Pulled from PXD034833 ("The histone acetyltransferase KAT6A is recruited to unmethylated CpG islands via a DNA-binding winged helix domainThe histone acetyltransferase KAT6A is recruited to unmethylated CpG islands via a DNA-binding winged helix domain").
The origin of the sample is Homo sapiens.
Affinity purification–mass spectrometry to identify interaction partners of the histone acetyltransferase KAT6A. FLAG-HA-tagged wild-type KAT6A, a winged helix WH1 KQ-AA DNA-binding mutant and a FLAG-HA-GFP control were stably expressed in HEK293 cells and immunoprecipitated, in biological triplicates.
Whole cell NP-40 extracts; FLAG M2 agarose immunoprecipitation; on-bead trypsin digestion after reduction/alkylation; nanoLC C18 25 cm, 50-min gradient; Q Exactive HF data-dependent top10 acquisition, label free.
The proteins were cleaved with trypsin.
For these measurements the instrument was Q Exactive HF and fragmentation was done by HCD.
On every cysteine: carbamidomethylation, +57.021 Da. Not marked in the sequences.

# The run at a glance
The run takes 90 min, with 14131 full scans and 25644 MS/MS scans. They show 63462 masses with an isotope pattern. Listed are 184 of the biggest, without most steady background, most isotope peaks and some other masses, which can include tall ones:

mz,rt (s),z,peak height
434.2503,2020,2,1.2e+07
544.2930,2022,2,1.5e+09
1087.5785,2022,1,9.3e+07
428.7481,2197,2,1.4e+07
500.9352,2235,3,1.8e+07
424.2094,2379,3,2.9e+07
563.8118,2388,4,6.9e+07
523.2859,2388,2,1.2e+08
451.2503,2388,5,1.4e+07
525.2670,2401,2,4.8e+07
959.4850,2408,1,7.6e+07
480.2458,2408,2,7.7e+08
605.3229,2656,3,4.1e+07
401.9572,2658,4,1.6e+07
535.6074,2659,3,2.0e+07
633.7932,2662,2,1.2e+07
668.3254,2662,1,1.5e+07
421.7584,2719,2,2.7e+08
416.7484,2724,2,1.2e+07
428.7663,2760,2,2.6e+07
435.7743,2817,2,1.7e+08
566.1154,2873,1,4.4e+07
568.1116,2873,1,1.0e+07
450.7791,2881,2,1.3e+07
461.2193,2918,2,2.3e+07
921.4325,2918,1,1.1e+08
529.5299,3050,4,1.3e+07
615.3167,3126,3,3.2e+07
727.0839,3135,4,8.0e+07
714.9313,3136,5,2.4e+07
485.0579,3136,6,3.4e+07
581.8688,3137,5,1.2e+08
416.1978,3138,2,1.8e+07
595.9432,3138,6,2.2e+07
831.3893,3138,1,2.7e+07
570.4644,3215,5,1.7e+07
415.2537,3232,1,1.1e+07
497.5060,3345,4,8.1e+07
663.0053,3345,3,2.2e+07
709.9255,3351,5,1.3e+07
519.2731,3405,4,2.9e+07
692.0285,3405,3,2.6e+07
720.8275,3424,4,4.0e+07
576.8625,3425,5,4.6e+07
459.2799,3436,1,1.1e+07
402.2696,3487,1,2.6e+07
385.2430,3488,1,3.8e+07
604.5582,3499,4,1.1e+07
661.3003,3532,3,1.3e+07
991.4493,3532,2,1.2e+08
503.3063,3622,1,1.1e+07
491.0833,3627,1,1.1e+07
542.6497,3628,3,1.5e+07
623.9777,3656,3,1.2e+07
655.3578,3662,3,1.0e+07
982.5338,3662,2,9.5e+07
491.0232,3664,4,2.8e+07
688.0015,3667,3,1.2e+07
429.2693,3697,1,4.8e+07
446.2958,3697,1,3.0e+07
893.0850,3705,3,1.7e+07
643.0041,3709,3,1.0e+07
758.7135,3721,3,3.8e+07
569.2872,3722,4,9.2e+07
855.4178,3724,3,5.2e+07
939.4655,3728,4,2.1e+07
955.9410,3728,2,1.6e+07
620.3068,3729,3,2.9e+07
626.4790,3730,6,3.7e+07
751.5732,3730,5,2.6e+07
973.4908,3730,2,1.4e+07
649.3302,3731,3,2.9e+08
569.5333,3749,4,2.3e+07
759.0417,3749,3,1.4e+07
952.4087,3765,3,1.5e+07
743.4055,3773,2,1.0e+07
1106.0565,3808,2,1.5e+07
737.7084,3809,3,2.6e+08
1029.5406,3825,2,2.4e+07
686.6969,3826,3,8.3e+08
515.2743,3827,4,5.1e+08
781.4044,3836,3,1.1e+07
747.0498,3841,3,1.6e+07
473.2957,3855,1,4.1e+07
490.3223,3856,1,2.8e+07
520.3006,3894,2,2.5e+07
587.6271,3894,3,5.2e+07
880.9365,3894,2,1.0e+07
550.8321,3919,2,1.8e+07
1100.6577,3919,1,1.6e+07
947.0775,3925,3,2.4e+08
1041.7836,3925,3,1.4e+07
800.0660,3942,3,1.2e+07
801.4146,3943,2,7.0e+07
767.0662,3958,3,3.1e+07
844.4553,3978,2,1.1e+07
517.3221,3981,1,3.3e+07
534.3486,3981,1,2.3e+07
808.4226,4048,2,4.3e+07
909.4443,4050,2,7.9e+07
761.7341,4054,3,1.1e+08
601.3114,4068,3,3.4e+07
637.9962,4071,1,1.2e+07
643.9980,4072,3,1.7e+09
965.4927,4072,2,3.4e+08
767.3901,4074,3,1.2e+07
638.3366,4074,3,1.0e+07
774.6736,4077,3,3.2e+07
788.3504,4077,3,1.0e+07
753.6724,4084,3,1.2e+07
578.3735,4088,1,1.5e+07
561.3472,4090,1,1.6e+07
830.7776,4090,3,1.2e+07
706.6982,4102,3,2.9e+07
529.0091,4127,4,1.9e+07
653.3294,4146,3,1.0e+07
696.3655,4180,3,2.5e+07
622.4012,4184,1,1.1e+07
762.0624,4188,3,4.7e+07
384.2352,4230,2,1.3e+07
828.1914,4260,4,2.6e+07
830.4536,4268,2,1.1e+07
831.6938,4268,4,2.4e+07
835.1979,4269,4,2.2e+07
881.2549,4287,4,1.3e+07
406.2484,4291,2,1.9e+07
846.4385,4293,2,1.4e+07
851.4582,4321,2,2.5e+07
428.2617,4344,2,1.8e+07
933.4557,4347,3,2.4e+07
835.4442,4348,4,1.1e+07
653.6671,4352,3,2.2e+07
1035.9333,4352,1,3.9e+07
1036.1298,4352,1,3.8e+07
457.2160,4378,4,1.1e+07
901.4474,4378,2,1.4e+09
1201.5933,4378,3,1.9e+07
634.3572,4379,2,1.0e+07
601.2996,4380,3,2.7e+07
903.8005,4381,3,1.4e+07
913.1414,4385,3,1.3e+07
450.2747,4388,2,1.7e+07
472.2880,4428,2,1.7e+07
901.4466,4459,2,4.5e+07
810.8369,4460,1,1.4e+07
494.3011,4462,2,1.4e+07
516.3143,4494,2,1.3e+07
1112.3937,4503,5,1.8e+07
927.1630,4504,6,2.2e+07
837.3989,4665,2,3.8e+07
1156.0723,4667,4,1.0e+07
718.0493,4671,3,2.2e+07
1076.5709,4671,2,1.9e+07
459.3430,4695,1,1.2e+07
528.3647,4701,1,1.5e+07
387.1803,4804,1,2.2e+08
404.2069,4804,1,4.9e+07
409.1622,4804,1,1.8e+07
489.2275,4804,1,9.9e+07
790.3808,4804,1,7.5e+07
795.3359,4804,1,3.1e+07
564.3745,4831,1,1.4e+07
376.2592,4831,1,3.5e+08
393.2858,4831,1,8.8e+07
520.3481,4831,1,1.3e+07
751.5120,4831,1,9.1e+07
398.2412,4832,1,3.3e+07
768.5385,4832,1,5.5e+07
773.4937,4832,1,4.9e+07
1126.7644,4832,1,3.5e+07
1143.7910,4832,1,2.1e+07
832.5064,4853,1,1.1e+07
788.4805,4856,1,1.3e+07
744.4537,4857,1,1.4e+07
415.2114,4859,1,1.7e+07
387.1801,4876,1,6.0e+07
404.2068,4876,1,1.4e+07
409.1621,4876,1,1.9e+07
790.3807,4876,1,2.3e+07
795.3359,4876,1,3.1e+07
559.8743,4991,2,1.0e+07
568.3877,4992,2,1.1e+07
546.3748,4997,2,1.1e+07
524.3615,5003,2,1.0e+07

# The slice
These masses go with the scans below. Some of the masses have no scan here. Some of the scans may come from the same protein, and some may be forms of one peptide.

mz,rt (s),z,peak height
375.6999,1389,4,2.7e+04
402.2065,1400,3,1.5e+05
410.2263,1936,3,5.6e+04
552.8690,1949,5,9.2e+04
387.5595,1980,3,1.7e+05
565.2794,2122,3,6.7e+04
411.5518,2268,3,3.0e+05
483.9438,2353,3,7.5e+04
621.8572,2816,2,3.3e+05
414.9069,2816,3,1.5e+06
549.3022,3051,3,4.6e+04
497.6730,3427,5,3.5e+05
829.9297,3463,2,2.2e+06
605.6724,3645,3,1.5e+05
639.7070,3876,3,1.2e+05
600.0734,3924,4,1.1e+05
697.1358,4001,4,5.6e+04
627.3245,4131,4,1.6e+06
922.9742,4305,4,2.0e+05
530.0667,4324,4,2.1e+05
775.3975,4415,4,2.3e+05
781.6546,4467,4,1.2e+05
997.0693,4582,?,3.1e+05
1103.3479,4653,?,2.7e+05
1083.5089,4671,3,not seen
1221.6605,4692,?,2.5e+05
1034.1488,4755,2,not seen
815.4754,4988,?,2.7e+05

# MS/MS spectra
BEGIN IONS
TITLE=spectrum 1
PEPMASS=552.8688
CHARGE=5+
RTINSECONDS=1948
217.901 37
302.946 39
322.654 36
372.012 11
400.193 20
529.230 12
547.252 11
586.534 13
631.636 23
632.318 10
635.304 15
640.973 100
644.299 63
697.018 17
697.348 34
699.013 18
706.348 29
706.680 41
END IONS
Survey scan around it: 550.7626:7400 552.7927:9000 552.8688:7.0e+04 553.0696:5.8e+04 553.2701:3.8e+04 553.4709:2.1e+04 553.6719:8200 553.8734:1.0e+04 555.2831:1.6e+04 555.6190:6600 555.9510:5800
Annotated peaks:
  547.252 y5+
  644.299 y6+ +P
  322.654 y6++
  699.013 y22+++
  400.193 b3+ +RQD
  529.230 b4+ +E
  640.973 b19+++
  706.348 b21+++ +PV
  706.680 b21+++ M+1
Best hit: RQDEHSGTRAEGSRPGGAAPVPEEGGR (prob. 60%); other (prob. 40%)
Source protein: Ras-related protein Rab-34, isoform NARR (RAB34, P0DI83), if the peptide is right

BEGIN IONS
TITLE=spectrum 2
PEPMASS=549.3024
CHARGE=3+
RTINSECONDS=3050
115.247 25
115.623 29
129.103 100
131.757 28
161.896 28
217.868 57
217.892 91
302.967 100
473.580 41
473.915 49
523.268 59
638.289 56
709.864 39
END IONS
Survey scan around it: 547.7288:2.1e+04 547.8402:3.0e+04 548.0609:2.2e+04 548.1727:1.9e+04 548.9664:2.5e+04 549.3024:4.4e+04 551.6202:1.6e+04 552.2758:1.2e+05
Annotated peaks:
  523.268 y4+
  638.289 y5+ +D
  709.864 y12++
  473.580 y12+++
  473.915 y12+++ M+1
Best hit: LLHGTLIMKDSNFR selected as M+1 (prob. 60%); other (prob. 40%)
Source protein: Integrator complex subunit 11 (INTS11, Q5TA45), if the peptide is right

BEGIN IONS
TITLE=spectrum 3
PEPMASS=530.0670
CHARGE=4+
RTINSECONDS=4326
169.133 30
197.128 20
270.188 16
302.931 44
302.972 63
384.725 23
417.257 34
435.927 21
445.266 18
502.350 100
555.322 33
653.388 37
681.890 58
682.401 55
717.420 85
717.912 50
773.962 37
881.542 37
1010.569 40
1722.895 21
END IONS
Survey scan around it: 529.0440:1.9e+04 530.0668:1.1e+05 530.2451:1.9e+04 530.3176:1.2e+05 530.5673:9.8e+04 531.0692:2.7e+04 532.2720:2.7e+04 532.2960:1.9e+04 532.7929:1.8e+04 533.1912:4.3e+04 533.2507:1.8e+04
Annotated peaks:
  384.725 y6++
  881.542 y7+ +I
  1010.569 y8+ +E
  555.322 y9++ +V
  653.388 y11++ +PV
  435.927 y11+++
  681.890 y12++ +G
  717.420 y13++ +A
  773.962 y14++ +I
  169.133 internal PV-CO
  197.128 internal PV
Best hit: GVLSTLIAGPVVEISHQLRK (prob. 90%)
Source protein: Condensin-2 complex subunit G2 (NCAPG2, Q86XI2)

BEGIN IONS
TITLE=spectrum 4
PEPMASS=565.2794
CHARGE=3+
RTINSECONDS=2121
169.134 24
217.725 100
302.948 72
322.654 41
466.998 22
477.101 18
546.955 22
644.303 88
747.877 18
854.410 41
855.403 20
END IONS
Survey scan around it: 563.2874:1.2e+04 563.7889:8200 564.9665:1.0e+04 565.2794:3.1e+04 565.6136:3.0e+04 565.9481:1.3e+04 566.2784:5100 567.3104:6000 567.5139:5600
Annotated peaks:
  644.303 y6+
  322.654 y6++
  854.410 b10+
Best hit: AEGSRPGGAAPVPEEGGR (prob. 60%); other (prob. 40%)
Source protein: Ras-related protein Rab-34, isoform NARR (RAB34, P0DI83), if the peptide is right

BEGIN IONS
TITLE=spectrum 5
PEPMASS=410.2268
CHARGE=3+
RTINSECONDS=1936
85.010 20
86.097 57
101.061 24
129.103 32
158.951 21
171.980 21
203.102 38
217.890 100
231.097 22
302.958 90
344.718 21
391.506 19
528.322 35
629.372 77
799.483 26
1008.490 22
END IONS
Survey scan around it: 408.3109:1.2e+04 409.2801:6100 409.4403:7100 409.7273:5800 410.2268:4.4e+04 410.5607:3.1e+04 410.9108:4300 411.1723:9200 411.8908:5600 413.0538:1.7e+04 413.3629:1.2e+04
Annotated peaks:
  528.322 y5+
  629.372 y6+ +T
  799.483 y8+ +GI
  231.097 b2+ +TE
  129.103 y1-H2O+
  203.102 a2+
  86.097 L/I immonium
Best hit: TEAQGITGARPK (prob. 90%)
Source protein: G-protein coupled receptor-associated sorting protein 2 (GPRASP2, Q96D09)

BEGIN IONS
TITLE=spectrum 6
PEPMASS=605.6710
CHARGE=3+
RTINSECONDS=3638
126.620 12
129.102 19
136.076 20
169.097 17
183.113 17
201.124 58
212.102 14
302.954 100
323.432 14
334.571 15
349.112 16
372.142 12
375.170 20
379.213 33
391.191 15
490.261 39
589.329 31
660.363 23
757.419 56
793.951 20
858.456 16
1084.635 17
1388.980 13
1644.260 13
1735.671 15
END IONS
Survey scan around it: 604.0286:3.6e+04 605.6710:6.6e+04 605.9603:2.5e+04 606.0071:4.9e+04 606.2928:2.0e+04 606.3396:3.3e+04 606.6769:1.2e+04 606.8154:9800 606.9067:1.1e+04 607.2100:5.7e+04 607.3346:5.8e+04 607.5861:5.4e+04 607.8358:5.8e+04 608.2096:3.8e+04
Annotated peaks:
  391.191 y3+ +SER
  490.261 y4+ +V
  589.329 y5+ +V
  660.363 y6+ +A
  757.419 y7+ +P
  379.213 y7++
  1084.635 y10+ +LIT
  793.951 y14++
  201.124 a2+
  169.097 internal PA
  212.102 internal PN
  136.076 Y immonium
Best hit: EVPNYKLITPAVVSER (prob. 99%)
Source protein: Small ribosomal subunit protein eS25 (RPS25, P62851)

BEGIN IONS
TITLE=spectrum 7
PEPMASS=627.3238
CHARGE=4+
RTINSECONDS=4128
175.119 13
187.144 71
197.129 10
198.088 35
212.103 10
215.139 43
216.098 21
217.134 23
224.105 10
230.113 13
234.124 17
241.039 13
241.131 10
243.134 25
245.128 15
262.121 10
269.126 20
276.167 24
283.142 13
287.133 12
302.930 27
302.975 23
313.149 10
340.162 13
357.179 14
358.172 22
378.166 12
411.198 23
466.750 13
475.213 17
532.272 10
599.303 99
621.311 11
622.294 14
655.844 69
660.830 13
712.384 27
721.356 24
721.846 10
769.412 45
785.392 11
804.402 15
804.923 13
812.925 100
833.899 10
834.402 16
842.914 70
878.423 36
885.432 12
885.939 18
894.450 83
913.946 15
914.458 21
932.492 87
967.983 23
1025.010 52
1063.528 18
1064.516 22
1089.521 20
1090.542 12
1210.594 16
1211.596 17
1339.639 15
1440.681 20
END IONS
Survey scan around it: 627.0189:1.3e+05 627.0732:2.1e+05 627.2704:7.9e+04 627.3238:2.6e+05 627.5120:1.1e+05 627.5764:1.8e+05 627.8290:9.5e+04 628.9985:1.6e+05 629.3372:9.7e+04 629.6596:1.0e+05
Annotated peaks: no assignments
Best hit: no confident match

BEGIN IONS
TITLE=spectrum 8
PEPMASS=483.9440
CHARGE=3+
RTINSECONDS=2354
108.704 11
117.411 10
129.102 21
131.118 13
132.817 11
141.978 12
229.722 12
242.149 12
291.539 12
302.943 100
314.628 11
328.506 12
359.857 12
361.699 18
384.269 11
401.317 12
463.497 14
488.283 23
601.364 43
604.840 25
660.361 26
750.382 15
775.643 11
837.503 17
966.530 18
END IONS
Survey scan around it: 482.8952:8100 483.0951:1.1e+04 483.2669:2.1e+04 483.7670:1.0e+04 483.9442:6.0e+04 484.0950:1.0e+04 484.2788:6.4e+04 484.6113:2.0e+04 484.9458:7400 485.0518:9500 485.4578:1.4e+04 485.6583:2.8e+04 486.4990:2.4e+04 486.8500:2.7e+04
Annotated peaks:
  488.283 y4+
  601.364 y5+ +I
  837.503 y7+ +HV
  966.530 y8+ +E
  604.840 y10++ +NK
  242.149 b2+ +LQ
  750.382 b6+
  660.361 y11-NH3++
Best hit: LQNKEHVIEALR (prob. 99%)
Source protein: Large ribosomal subunit protein uL16 (RPL10, P27635)

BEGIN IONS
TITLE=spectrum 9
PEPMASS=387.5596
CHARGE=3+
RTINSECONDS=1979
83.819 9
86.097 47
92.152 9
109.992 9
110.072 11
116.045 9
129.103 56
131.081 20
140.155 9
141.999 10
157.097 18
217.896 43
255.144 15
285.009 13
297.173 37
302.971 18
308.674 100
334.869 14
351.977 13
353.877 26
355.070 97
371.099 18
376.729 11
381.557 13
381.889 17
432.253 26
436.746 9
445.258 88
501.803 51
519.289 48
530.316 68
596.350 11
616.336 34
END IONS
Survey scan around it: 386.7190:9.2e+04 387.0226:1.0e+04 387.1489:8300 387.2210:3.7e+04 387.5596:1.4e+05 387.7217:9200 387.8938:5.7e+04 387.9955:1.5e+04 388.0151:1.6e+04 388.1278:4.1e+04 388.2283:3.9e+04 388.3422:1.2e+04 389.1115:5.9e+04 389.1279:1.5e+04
Annotated peaks:
  596.350 y6+
  376.729 y7++ +R
  297.173 y8+++ +H
  501.803 y9++ +L
  334.869 y9+++
  530.316 y10++ +G
  353.877 y10+++
  445.258 b9++
  255.144 y2-NH3+
  436.746 b9-NH3++
  131.081 a2+
  381.557 precursor-H2O+++
  381.889 precursor-NH3+++
  86.097 L/I immonium
  110.072 H immonium
Best hit: TGLHRGPGLPR (prob. 99%)
Source protein: Neurabin-2 (PPP1R9B, Q96SB3)

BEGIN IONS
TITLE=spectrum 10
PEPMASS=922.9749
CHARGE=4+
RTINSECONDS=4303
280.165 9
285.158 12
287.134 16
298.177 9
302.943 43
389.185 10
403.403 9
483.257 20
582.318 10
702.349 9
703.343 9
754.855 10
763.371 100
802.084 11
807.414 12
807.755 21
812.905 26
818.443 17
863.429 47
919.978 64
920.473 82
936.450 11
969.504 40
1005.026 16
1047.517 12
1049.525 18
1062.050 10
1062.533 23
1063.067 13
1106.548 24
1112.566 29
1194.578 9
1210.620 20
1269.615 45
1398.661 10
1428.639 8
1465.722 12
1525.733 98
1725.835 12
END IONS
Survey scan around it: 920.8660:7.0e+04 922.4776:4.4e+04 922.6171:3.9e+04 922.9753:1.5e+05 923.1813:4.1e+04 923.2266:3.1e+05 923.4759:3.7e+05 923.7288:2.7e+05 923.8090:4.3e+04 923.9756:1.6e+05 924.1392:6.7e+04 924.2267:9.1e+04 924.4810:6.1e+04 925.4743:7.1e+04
Annotated peaks:
  818.443 y7+
  1047.517 y9+ +ND
  1194.578 y10+ +F
  1525.733 y13+ +PAY
  763.371 y13++
  812.905 y14++ +V
  1725.835 y15+ +T
  863.429 y15++
  919.978 y16++ +I
  969.504 y17++ +V
  1005.026 y18++ +A
  1062.050 y19++ +N
  1112.566 y20++ +T
  1210.620 y22++ +PV
  807.414 y22+++
  389.185 b3+ +MKE
  702.349 b6+ +IAE
  936.450 b8+ +AY
  1049.525 b9+ +L
  1106.548 b10+ +G
  1269.615 b11+ +Y
  1465.722 b13+ +PV
  754.855 y13-NH3++
  280.165 internal PVT-H2O
  285.158 internal NAV
  287.134 internal TNA
  298.177 internal PVT
  483.257 internal PVTNA
  807.755 y22+++ M+1
  920.473 y16++ M+1
Best hit: MKEIAEAYLGYPVTNAVITVPAYFNDSQRQATK (prob. 99%)
Source protein: Heat shock 70 kDa protein 1A (HSPA1A, P0DMV8)

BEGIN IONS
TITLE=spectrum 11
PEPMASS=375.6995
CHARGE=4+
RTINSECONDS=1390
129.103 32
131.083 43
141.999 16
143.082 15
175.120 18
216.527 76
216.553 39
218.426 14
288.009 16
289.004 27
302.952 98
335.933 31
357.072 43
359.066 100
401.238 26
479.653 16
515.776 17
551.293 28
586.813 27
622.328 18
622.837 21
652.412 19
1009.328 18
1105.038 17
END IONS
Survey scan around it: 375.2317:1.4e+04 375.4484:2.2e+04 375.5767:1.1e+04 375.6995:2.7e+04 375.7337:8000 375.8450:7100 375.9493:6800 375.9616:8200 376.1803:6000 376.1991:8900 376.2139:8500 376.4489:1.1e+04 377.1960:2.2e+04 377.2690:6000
Annotated peaks:
  175.120 y1+ +R
  401.238 y7++
  515.776 y10++ +GGD
  551.293 y11++ +A
  586.813 y12++ +A
  622.328 y13++ +A
  335.933 y14++++ +P
  131.083 a2+
Best hit: SAPAAAGGDKEAAARR selected as M+1 (prob. 90%)
Source protein: Neurabin-2 (PPP1R9B, Q96SB3)

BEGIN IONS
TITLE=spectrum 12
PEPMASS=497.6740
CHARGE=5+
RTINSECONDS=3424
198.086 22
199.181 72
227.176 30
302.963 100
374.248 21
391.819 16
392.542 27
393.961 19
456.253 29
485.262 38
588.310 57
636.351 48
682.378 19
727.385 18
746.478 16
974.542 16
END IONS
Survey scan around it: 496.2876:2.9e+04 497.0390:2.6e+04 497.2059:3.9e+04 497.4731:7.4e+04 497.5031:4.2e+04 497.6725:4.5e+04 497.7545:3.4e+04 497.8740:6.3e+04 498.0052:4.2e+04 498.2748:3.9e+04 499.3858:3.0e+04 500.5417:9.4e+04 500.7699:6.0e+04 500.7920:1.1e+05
Annotated peaks:
  374.248 y3+ +AKR
  636.351 y5+ +FD
  588.310 y10++
  392.542 y10+++
  227.176 b2+ +LI
  456.253 b9++
  199.181 a2+
Best hit: LIGDAAKNQVALNPQNTVFDAKR selected as M+1 (prob. 60%); other (prob. 40%)
Source protein: Heat shock 70 kDa protein 1A (HSPA1A, P0DMV8), if the peptide is right

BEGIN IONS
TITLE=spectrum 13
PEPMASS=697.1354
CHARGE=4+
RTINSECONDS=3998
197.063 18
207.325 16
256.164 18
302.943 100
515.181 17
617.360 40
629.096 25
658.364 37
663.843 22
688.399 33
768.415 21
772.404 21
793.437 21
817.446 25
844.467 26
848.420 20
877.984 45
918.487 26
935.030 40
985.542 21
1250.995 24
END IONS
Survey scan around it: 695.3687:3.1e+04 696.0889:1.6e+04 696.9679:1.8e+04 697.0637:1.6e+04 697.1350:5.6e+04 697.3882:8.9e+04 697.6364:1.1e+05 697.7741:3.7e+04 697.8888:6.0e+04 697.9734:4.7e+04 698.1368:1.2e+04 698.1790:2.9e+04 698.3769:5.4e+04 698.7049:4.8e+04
Annotated peaks:
  617.360 y5+
  688.399 y6+ +A
  817.446 y7+ +E
  918.487 y8+ +T
  256.164 b3+ +GVV
  877.984 b17++
  663.843 b12-NH3++
Best hit: GVVEVTHDLQKHLAGLGLTEAIDKNK (prob. 60%); other (prob. 40%)
Source protein: Serpin H1 (SERPINH1, P50454), if the peptide is right

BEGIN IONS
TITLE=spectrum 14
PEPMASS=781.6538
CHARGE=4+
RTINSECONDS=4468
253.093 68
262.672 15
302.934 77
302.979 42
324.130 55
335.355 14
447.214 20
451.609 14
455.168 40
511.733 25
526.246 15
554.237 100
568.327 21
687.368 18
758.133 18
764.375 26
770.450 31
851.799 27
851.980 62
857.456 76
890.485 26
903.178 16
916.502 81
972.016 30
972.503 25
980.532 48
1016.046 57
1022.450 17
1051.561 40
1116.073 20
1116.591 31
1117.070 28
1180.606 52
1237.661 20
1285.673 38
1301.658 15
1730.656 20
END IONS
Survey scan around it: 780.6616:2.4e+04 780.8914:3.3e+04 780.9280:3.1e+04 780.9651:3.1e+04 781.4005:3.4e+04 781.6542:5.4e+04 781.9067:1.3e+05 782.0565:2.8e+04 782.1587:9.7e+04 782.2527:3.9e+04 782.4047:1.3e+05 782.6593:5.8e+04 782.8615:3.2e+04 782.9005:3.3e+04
Annotated peaks:
  770.450 y13++
  851.980 y14++ +Y
  568.327 y14+++
  916.502 y15++ +E
  980.532 y16++ +Q
  1016.046 y17++ +A
  1051.561 y18++ +A
  1116.073 y19++ +E
  1180.606 y20++ +E
  1285.673 y22++ +PL
  857.456 y22+++
  890.485 y23+++ +V
  253.093 b2+ +DH
  324.130 b3+ +A
  455.168 b4+ +M
  554.237 b5+ +V
  764.375 b7+ +PL
  447.214 b8++ +E
  1022.450 b9+ +E
  511.733 b9++
  972.016 y16-NH3++
  526.246 a5+
Best hit: DHAMVPLEEAAQEYQEKLQVALGELRR (prob. 90%)
Source protein: E3 ubiquitin-protein ligase TRIM21 (TRIM21, P19474)

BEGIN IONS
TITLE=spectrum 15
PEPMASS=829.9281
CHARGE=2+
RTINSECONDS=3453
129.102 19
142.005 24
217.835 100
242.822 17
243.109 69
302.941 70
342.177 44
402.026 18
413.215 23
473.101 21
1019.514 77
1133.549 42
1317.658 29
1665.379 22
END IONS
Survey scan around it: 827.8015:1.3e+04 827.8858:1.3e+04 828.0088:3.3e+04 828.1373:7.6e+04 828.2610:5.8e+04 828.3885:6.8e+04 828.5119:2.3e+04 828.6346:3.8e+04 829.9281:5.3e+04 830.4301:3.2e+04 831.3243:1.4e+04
Annotated peaks:
  1019.514 y9+
  1133.549 y10+ +N
  1317.658 y12+ +AL
  243.109 b2+ +NQ
  342.177 b3+ +V
  413.215 b4+ +A
  129.102 y1-H2O+
Best hit: NQVALNPQNTVFDAK (prob. 90%)
Source protein: Heat shock 70 kDa protein 1A (HSPA1A, P0DMV8)

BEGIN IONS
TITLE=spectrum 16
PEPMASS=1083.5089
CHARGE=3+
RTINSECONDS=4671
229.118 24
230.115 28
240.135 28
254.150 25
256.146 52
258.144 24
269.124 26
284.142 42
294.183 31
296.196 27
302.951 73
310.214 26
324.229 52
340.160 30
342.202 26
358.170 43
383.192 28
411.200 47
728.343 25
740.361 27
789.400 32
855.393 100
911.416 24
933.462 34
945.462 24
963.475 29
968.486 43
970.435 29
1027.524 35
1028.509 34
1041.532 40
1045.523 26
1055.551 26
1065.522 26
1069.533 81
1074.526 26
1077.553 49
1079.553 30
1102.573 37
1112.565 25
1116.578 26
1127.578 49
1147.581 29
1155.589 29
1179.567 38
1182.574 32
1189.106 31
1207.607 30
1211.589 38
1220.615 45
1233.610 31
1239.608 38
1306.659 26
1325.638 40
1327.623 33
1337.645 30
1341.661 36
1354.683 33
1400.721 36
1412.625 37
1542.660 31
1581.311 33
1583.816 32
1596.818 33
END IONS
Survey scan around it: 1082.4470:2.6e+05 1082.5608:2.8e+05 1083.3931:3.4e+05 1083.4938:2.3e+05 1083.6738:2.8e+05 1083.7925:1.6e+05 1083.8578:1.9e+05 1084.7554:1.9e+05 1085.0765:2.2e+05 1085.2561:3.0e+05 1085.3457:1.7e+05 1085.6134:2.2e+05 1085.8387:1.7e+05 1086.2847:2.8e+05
Annotated peaks: no assignments
Best hit: no reliable match

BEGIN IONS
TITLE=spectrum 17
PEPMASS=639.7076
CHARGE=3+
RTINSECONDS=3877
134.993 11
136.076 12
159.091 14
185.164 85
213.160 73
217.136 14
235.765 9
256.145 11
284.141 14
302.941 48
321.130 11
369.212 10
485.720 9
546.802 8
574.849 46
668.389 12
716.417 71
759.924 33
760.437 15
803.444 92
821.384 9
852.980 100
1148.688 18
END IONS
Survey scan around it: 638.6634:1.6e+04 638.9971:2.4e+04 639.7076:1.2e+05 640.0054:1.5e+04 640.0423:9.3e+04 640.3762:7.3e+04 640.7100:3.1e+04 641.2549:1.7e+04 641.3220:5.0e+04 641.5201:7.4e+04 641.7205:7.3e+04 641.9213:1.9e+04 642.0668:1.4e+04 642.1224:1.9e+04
Annotated peaks:
  1148.688 y11+
  574.849 y11++
  716.417 y13++ +PW
  759.924 y14++ +S
  803.444 y15++ +S
  852.980 y16++ +V
  213.160 b2+ +VI
  185.164 a2+
  256.145 internal PW-CO
  284.141 internal PW
  159.091 W immonium
Best hit: VIVSSPWPAVVVASPRPR (prob. 90%)
Source protein: Ras-related protein Rab-34, isoform NARR (RAB34, P0DI83)

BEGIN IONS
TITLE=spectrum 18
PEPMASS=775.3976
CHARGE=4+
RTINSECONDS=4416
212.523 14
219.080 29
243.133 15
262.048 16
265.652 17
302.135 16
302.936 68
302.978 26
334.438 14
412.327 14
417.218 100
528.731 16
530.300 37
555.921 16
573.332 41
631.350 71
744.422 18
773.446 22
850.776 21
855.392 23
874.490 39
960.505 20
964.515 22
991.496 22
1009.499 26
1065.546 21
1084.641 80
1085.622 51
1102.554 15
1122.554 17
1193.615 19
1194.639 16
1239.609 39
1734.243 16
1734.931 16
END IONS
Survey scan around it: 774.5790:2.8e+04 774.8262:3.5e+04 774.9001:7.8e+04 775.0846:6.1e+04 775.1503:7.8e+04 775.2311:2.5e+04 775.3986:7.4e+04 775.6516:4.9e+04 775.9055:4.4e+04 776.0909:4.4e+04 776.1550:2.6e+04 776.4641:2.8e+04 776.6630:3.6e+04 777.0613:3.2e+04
Annotated peaks:
  417.218 y4+
  530.300 y5+ +I
  265.652 y5++
  631.350 y6+ +T
  744.422 y7+ +L
  964.515 y9+ +GY
  1065.546 y10+ +T
  1193.615 y11+ +Q
  219.080 b2+ +SM
Best hit: SMESIEIDQKLQEIMKQTGYLTIGGQR selected as M+2 (prob. 75%); SMESIEIDQKLQ(deam)EIMKQTGYLTIGGQR selected as M+1 (prob. 5%); SMESIEIDQ(deam)KLQEIMKQTGYLTIGGQR selected as M+1 (prob. 5%)
A deamidated peptide is hard to tell from a heavier isotope of the unmodified one.
Source protein: Dual specificity mitogen-activated protein kinase kinase 7 (MAP2K7, O14733)

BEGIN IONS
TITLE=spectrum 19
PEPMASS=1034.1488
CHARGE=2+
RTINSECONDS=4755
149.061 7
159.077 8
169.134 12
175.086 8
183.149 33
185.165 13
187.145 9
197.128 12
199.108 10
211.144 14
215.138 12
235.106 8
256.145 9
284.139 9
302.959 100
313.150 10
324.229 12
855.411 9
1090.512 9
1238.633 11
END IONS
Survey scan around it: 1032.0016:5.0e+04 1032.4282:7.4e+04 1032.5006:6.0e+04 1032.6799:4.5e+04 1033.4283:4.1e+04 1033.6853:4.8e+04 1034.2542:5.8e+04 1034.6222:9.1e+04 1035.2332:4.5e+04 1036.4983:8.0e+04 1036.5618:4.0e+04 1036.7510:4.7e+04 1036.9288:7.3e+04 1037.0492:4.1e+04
Annotated peaks: no assignments
Best hit: no confident match

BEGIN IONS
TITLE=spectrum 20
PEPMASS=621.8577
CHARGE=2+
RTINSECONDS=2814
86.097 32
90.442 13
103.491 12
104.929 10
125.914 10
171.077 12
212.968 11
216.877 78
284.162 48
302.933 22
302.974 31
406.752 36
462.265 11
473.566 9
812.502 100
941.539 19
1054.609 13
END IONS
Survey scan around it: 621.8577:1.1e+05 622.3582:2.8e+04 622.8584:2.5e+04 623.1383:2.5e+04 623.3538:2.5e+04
Annotated peaks:
  812.502 y7+
  406.752 y7++
  941.539 y8+ +E
  1054.609 y9+ +L
  462.265 y8-H2O++
  171.077 b2-H2O+
  284.162 b3-H2O+
  86.097 L/I immonium
Best hit: STLEPVEKALR (prob. 90%)
Source protein: Heat shock 70 kDa protein 1A (HSPA1A, P0DMV8) (or a close relative)

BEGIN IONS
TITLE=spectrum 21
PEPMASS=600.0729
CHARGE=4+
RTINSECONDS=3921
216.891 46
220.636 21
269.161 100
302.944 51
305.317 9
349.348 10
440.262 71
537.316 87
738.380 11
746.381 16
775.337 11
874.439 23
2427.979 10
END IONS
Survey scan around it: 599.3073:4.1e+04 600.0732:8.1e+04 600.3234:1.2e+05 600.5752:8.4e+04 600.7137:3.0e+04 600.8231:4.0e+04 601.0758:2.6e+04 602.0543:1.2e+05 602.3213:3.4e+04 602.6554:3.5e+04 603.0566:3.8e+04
Annotated peaks:
  440.262 y4+
  220.636 y4++
  537.316 y5+ +P
  269.161 y5++
  775.337 b7+
  874.439 b16++
Best hit: AMTKDNNLLGRFDLTGIPPAPR (prob. 30%); AMTKDNNLLGRFELSGIPPAPR (prob. 25%); other (prob. 45%)
The evidence is split between these peptides.

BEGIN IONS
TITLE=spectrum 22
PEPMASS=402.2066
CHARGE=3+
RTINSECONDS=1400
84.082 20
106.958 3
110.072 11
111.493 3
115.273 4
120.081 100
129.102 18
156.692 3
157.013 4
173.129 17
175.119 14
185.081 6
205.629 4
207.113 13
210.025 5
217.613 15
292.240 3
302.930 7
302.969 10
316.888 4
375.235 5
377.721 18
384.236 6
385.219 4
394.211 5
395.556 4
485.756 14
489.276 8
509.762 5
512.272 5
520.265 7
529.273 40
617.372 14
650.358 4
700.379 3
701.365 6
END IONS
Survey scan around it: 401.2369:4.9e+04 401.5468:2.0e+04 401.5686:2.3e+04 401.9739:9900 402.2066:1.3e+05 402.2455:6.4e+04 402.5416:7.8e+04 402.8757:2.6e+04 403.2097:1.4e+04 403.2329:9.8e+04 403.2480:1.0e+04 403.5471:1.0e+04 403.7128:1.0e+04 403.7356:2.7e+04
Annotated peaks:
  175.119 y1+ +R
  375.235 y3+ +LS
  489.276 y4+ +N
  617.372 y5+ +K
  377.721 y6++ +H
  485.756 y8++ +SE
  529.273 y9++ +S
  520.265 y9-H2O++
  207.113 a2+
  84.082 K-NH3 immonium
  110.072 H immonium
  120.081 F immonium
Best hit: FSSEHKNLSR (prob. 99%)
Source protein: OTU domain-containing protein 4 (OTUD4, Q01804)

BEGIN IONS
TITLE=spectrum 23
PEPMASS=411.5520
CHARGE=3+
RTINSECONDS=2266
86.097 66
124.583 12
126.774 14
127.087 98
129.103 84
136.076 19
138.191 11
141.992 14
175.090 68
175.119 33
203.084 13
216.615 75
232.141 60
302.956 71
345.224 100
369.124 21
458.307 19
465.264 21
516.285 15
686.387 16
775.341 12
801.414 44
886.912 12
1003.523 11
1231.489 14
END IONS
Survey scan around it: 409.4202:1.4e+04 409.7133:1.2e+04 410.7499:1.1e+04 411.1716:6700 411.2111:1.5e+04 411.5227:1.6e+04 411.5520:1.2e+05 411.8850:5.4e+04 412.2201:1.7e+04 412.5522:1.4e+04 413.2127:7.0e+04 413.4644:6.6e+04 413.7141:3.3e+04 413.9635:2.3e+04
Annotated peaks:
  175.119 y1+ +R
  232.141 y2+ +G
  345.224 y3+ +L
  458.307 y4+ +L
  686.387 y6+ +NN
  801.414 y7+ +D
  465.264 y8++ +K
  203.084 b2+ +AM
  216.615 b4++ +TK
  775.341 b7+ +DNN
  175.090 a2+
  86.097 L/I immonium
Best hit: AMTKDNNLLGR (prob. 99%)
Source protein: Heat shock 70 kDa protein 1A (HSPA1A, P0DMV8) (or a close relative)

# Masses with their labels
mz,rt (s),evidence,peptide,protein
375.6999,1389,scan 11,SAPAAAGGDKEAAARR selected as M+1,PPP1R9B
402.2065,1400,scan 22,FSSEHKNLSR,OTUD4
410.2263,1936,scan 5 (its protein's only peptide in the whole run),TEAQGITGARPK,GPRASP2 (rests on one peptide)
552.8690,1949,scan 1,RQDEHSGTRAEGSRPGGAAPVPEEGGR (uncertain),"RAB34, if the peptide is right"
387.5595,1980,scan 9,TGLHRGPGLPR,PPP1R9B
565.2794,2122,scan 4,AEGSRPGGAAPVPEEGGR (uncertain),"RAB34, if the peptide is right"
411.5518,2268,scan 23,AMTKDNNLLGR,HSPA1A (or a close relative)
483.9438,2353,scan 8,LQNKEHVIEALR,RPL10
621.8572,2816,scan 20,STLEPVEKALR,HSPA1A (or a close relative)
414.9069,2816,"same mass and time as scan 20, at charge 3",STLEPVEKALR,HSPA1A (or a close relative)
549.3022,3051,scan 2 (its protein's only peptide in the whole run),LLHGTLIMKDSNFR selected as M+1 (uncertain),"INTS11, if the peptide is right (rests on one peptide)"
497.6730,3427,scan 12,LIGDAAKNQVALNPQNTVFDAKR selected as M+1 (uncertain),"HSPA1A, if the peptide is right"
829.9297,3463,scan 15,NQVALNPQNTVFDAK,HSPA1A
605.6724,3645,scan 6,EVPNYKLITPAVVSER,RPS25
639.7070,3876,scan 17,VIVSSPWPAVVVASPRPR,RAB34
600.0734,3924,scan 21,AMTKDNNLLGRFDLTGIPPAPR (only a guess),-
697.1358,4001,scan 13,GVVEVTHDLQKHLAGLGLTEAIDKNK (uncertain),"SERPINH1, if the peptide is right"
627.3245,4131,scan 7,unassigned,-
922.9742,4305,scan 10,MKEIAEAYLGYPVTNAVITVPAYFNDSQRQATK,HSPA1A
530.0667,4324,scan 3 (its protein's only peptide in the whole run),GVLSTLIAGPVVEISHQLRK,NCAPG2 (rests on one peptide)
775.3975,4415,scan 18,SMESIEIDQKLQEIMKQTGYLTIGGQR selected as M+2 (uncertain),MAP2K7
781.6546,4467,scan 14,DHAMVPLEEAAQEYQEKLQVALGELRR,TRIM21
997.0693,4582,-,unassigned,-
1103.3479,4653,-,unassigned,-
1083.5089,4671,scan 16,unassigned,-
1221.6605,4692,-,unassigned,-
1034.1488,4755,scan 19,unassigned,-
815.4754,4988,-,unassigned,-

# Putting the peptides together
- Scans 9 and 11: 2 peptides of Neurabin-2 (PPP1R9B, Q96SB3). These scans cover residues 154-169 and 222-232 of its 817 residues.
- Scans 10, 15, 20 and 23: 4 peptides of Heat shock 70 kDa protein 1A (HSPA1A, P0DMV8). These scans cover residues 57-71, 127-159, 312-322 and 448-458 of its 641 residues. 2 of the peptides could also come from a close relative. Scan 12 may belong here too.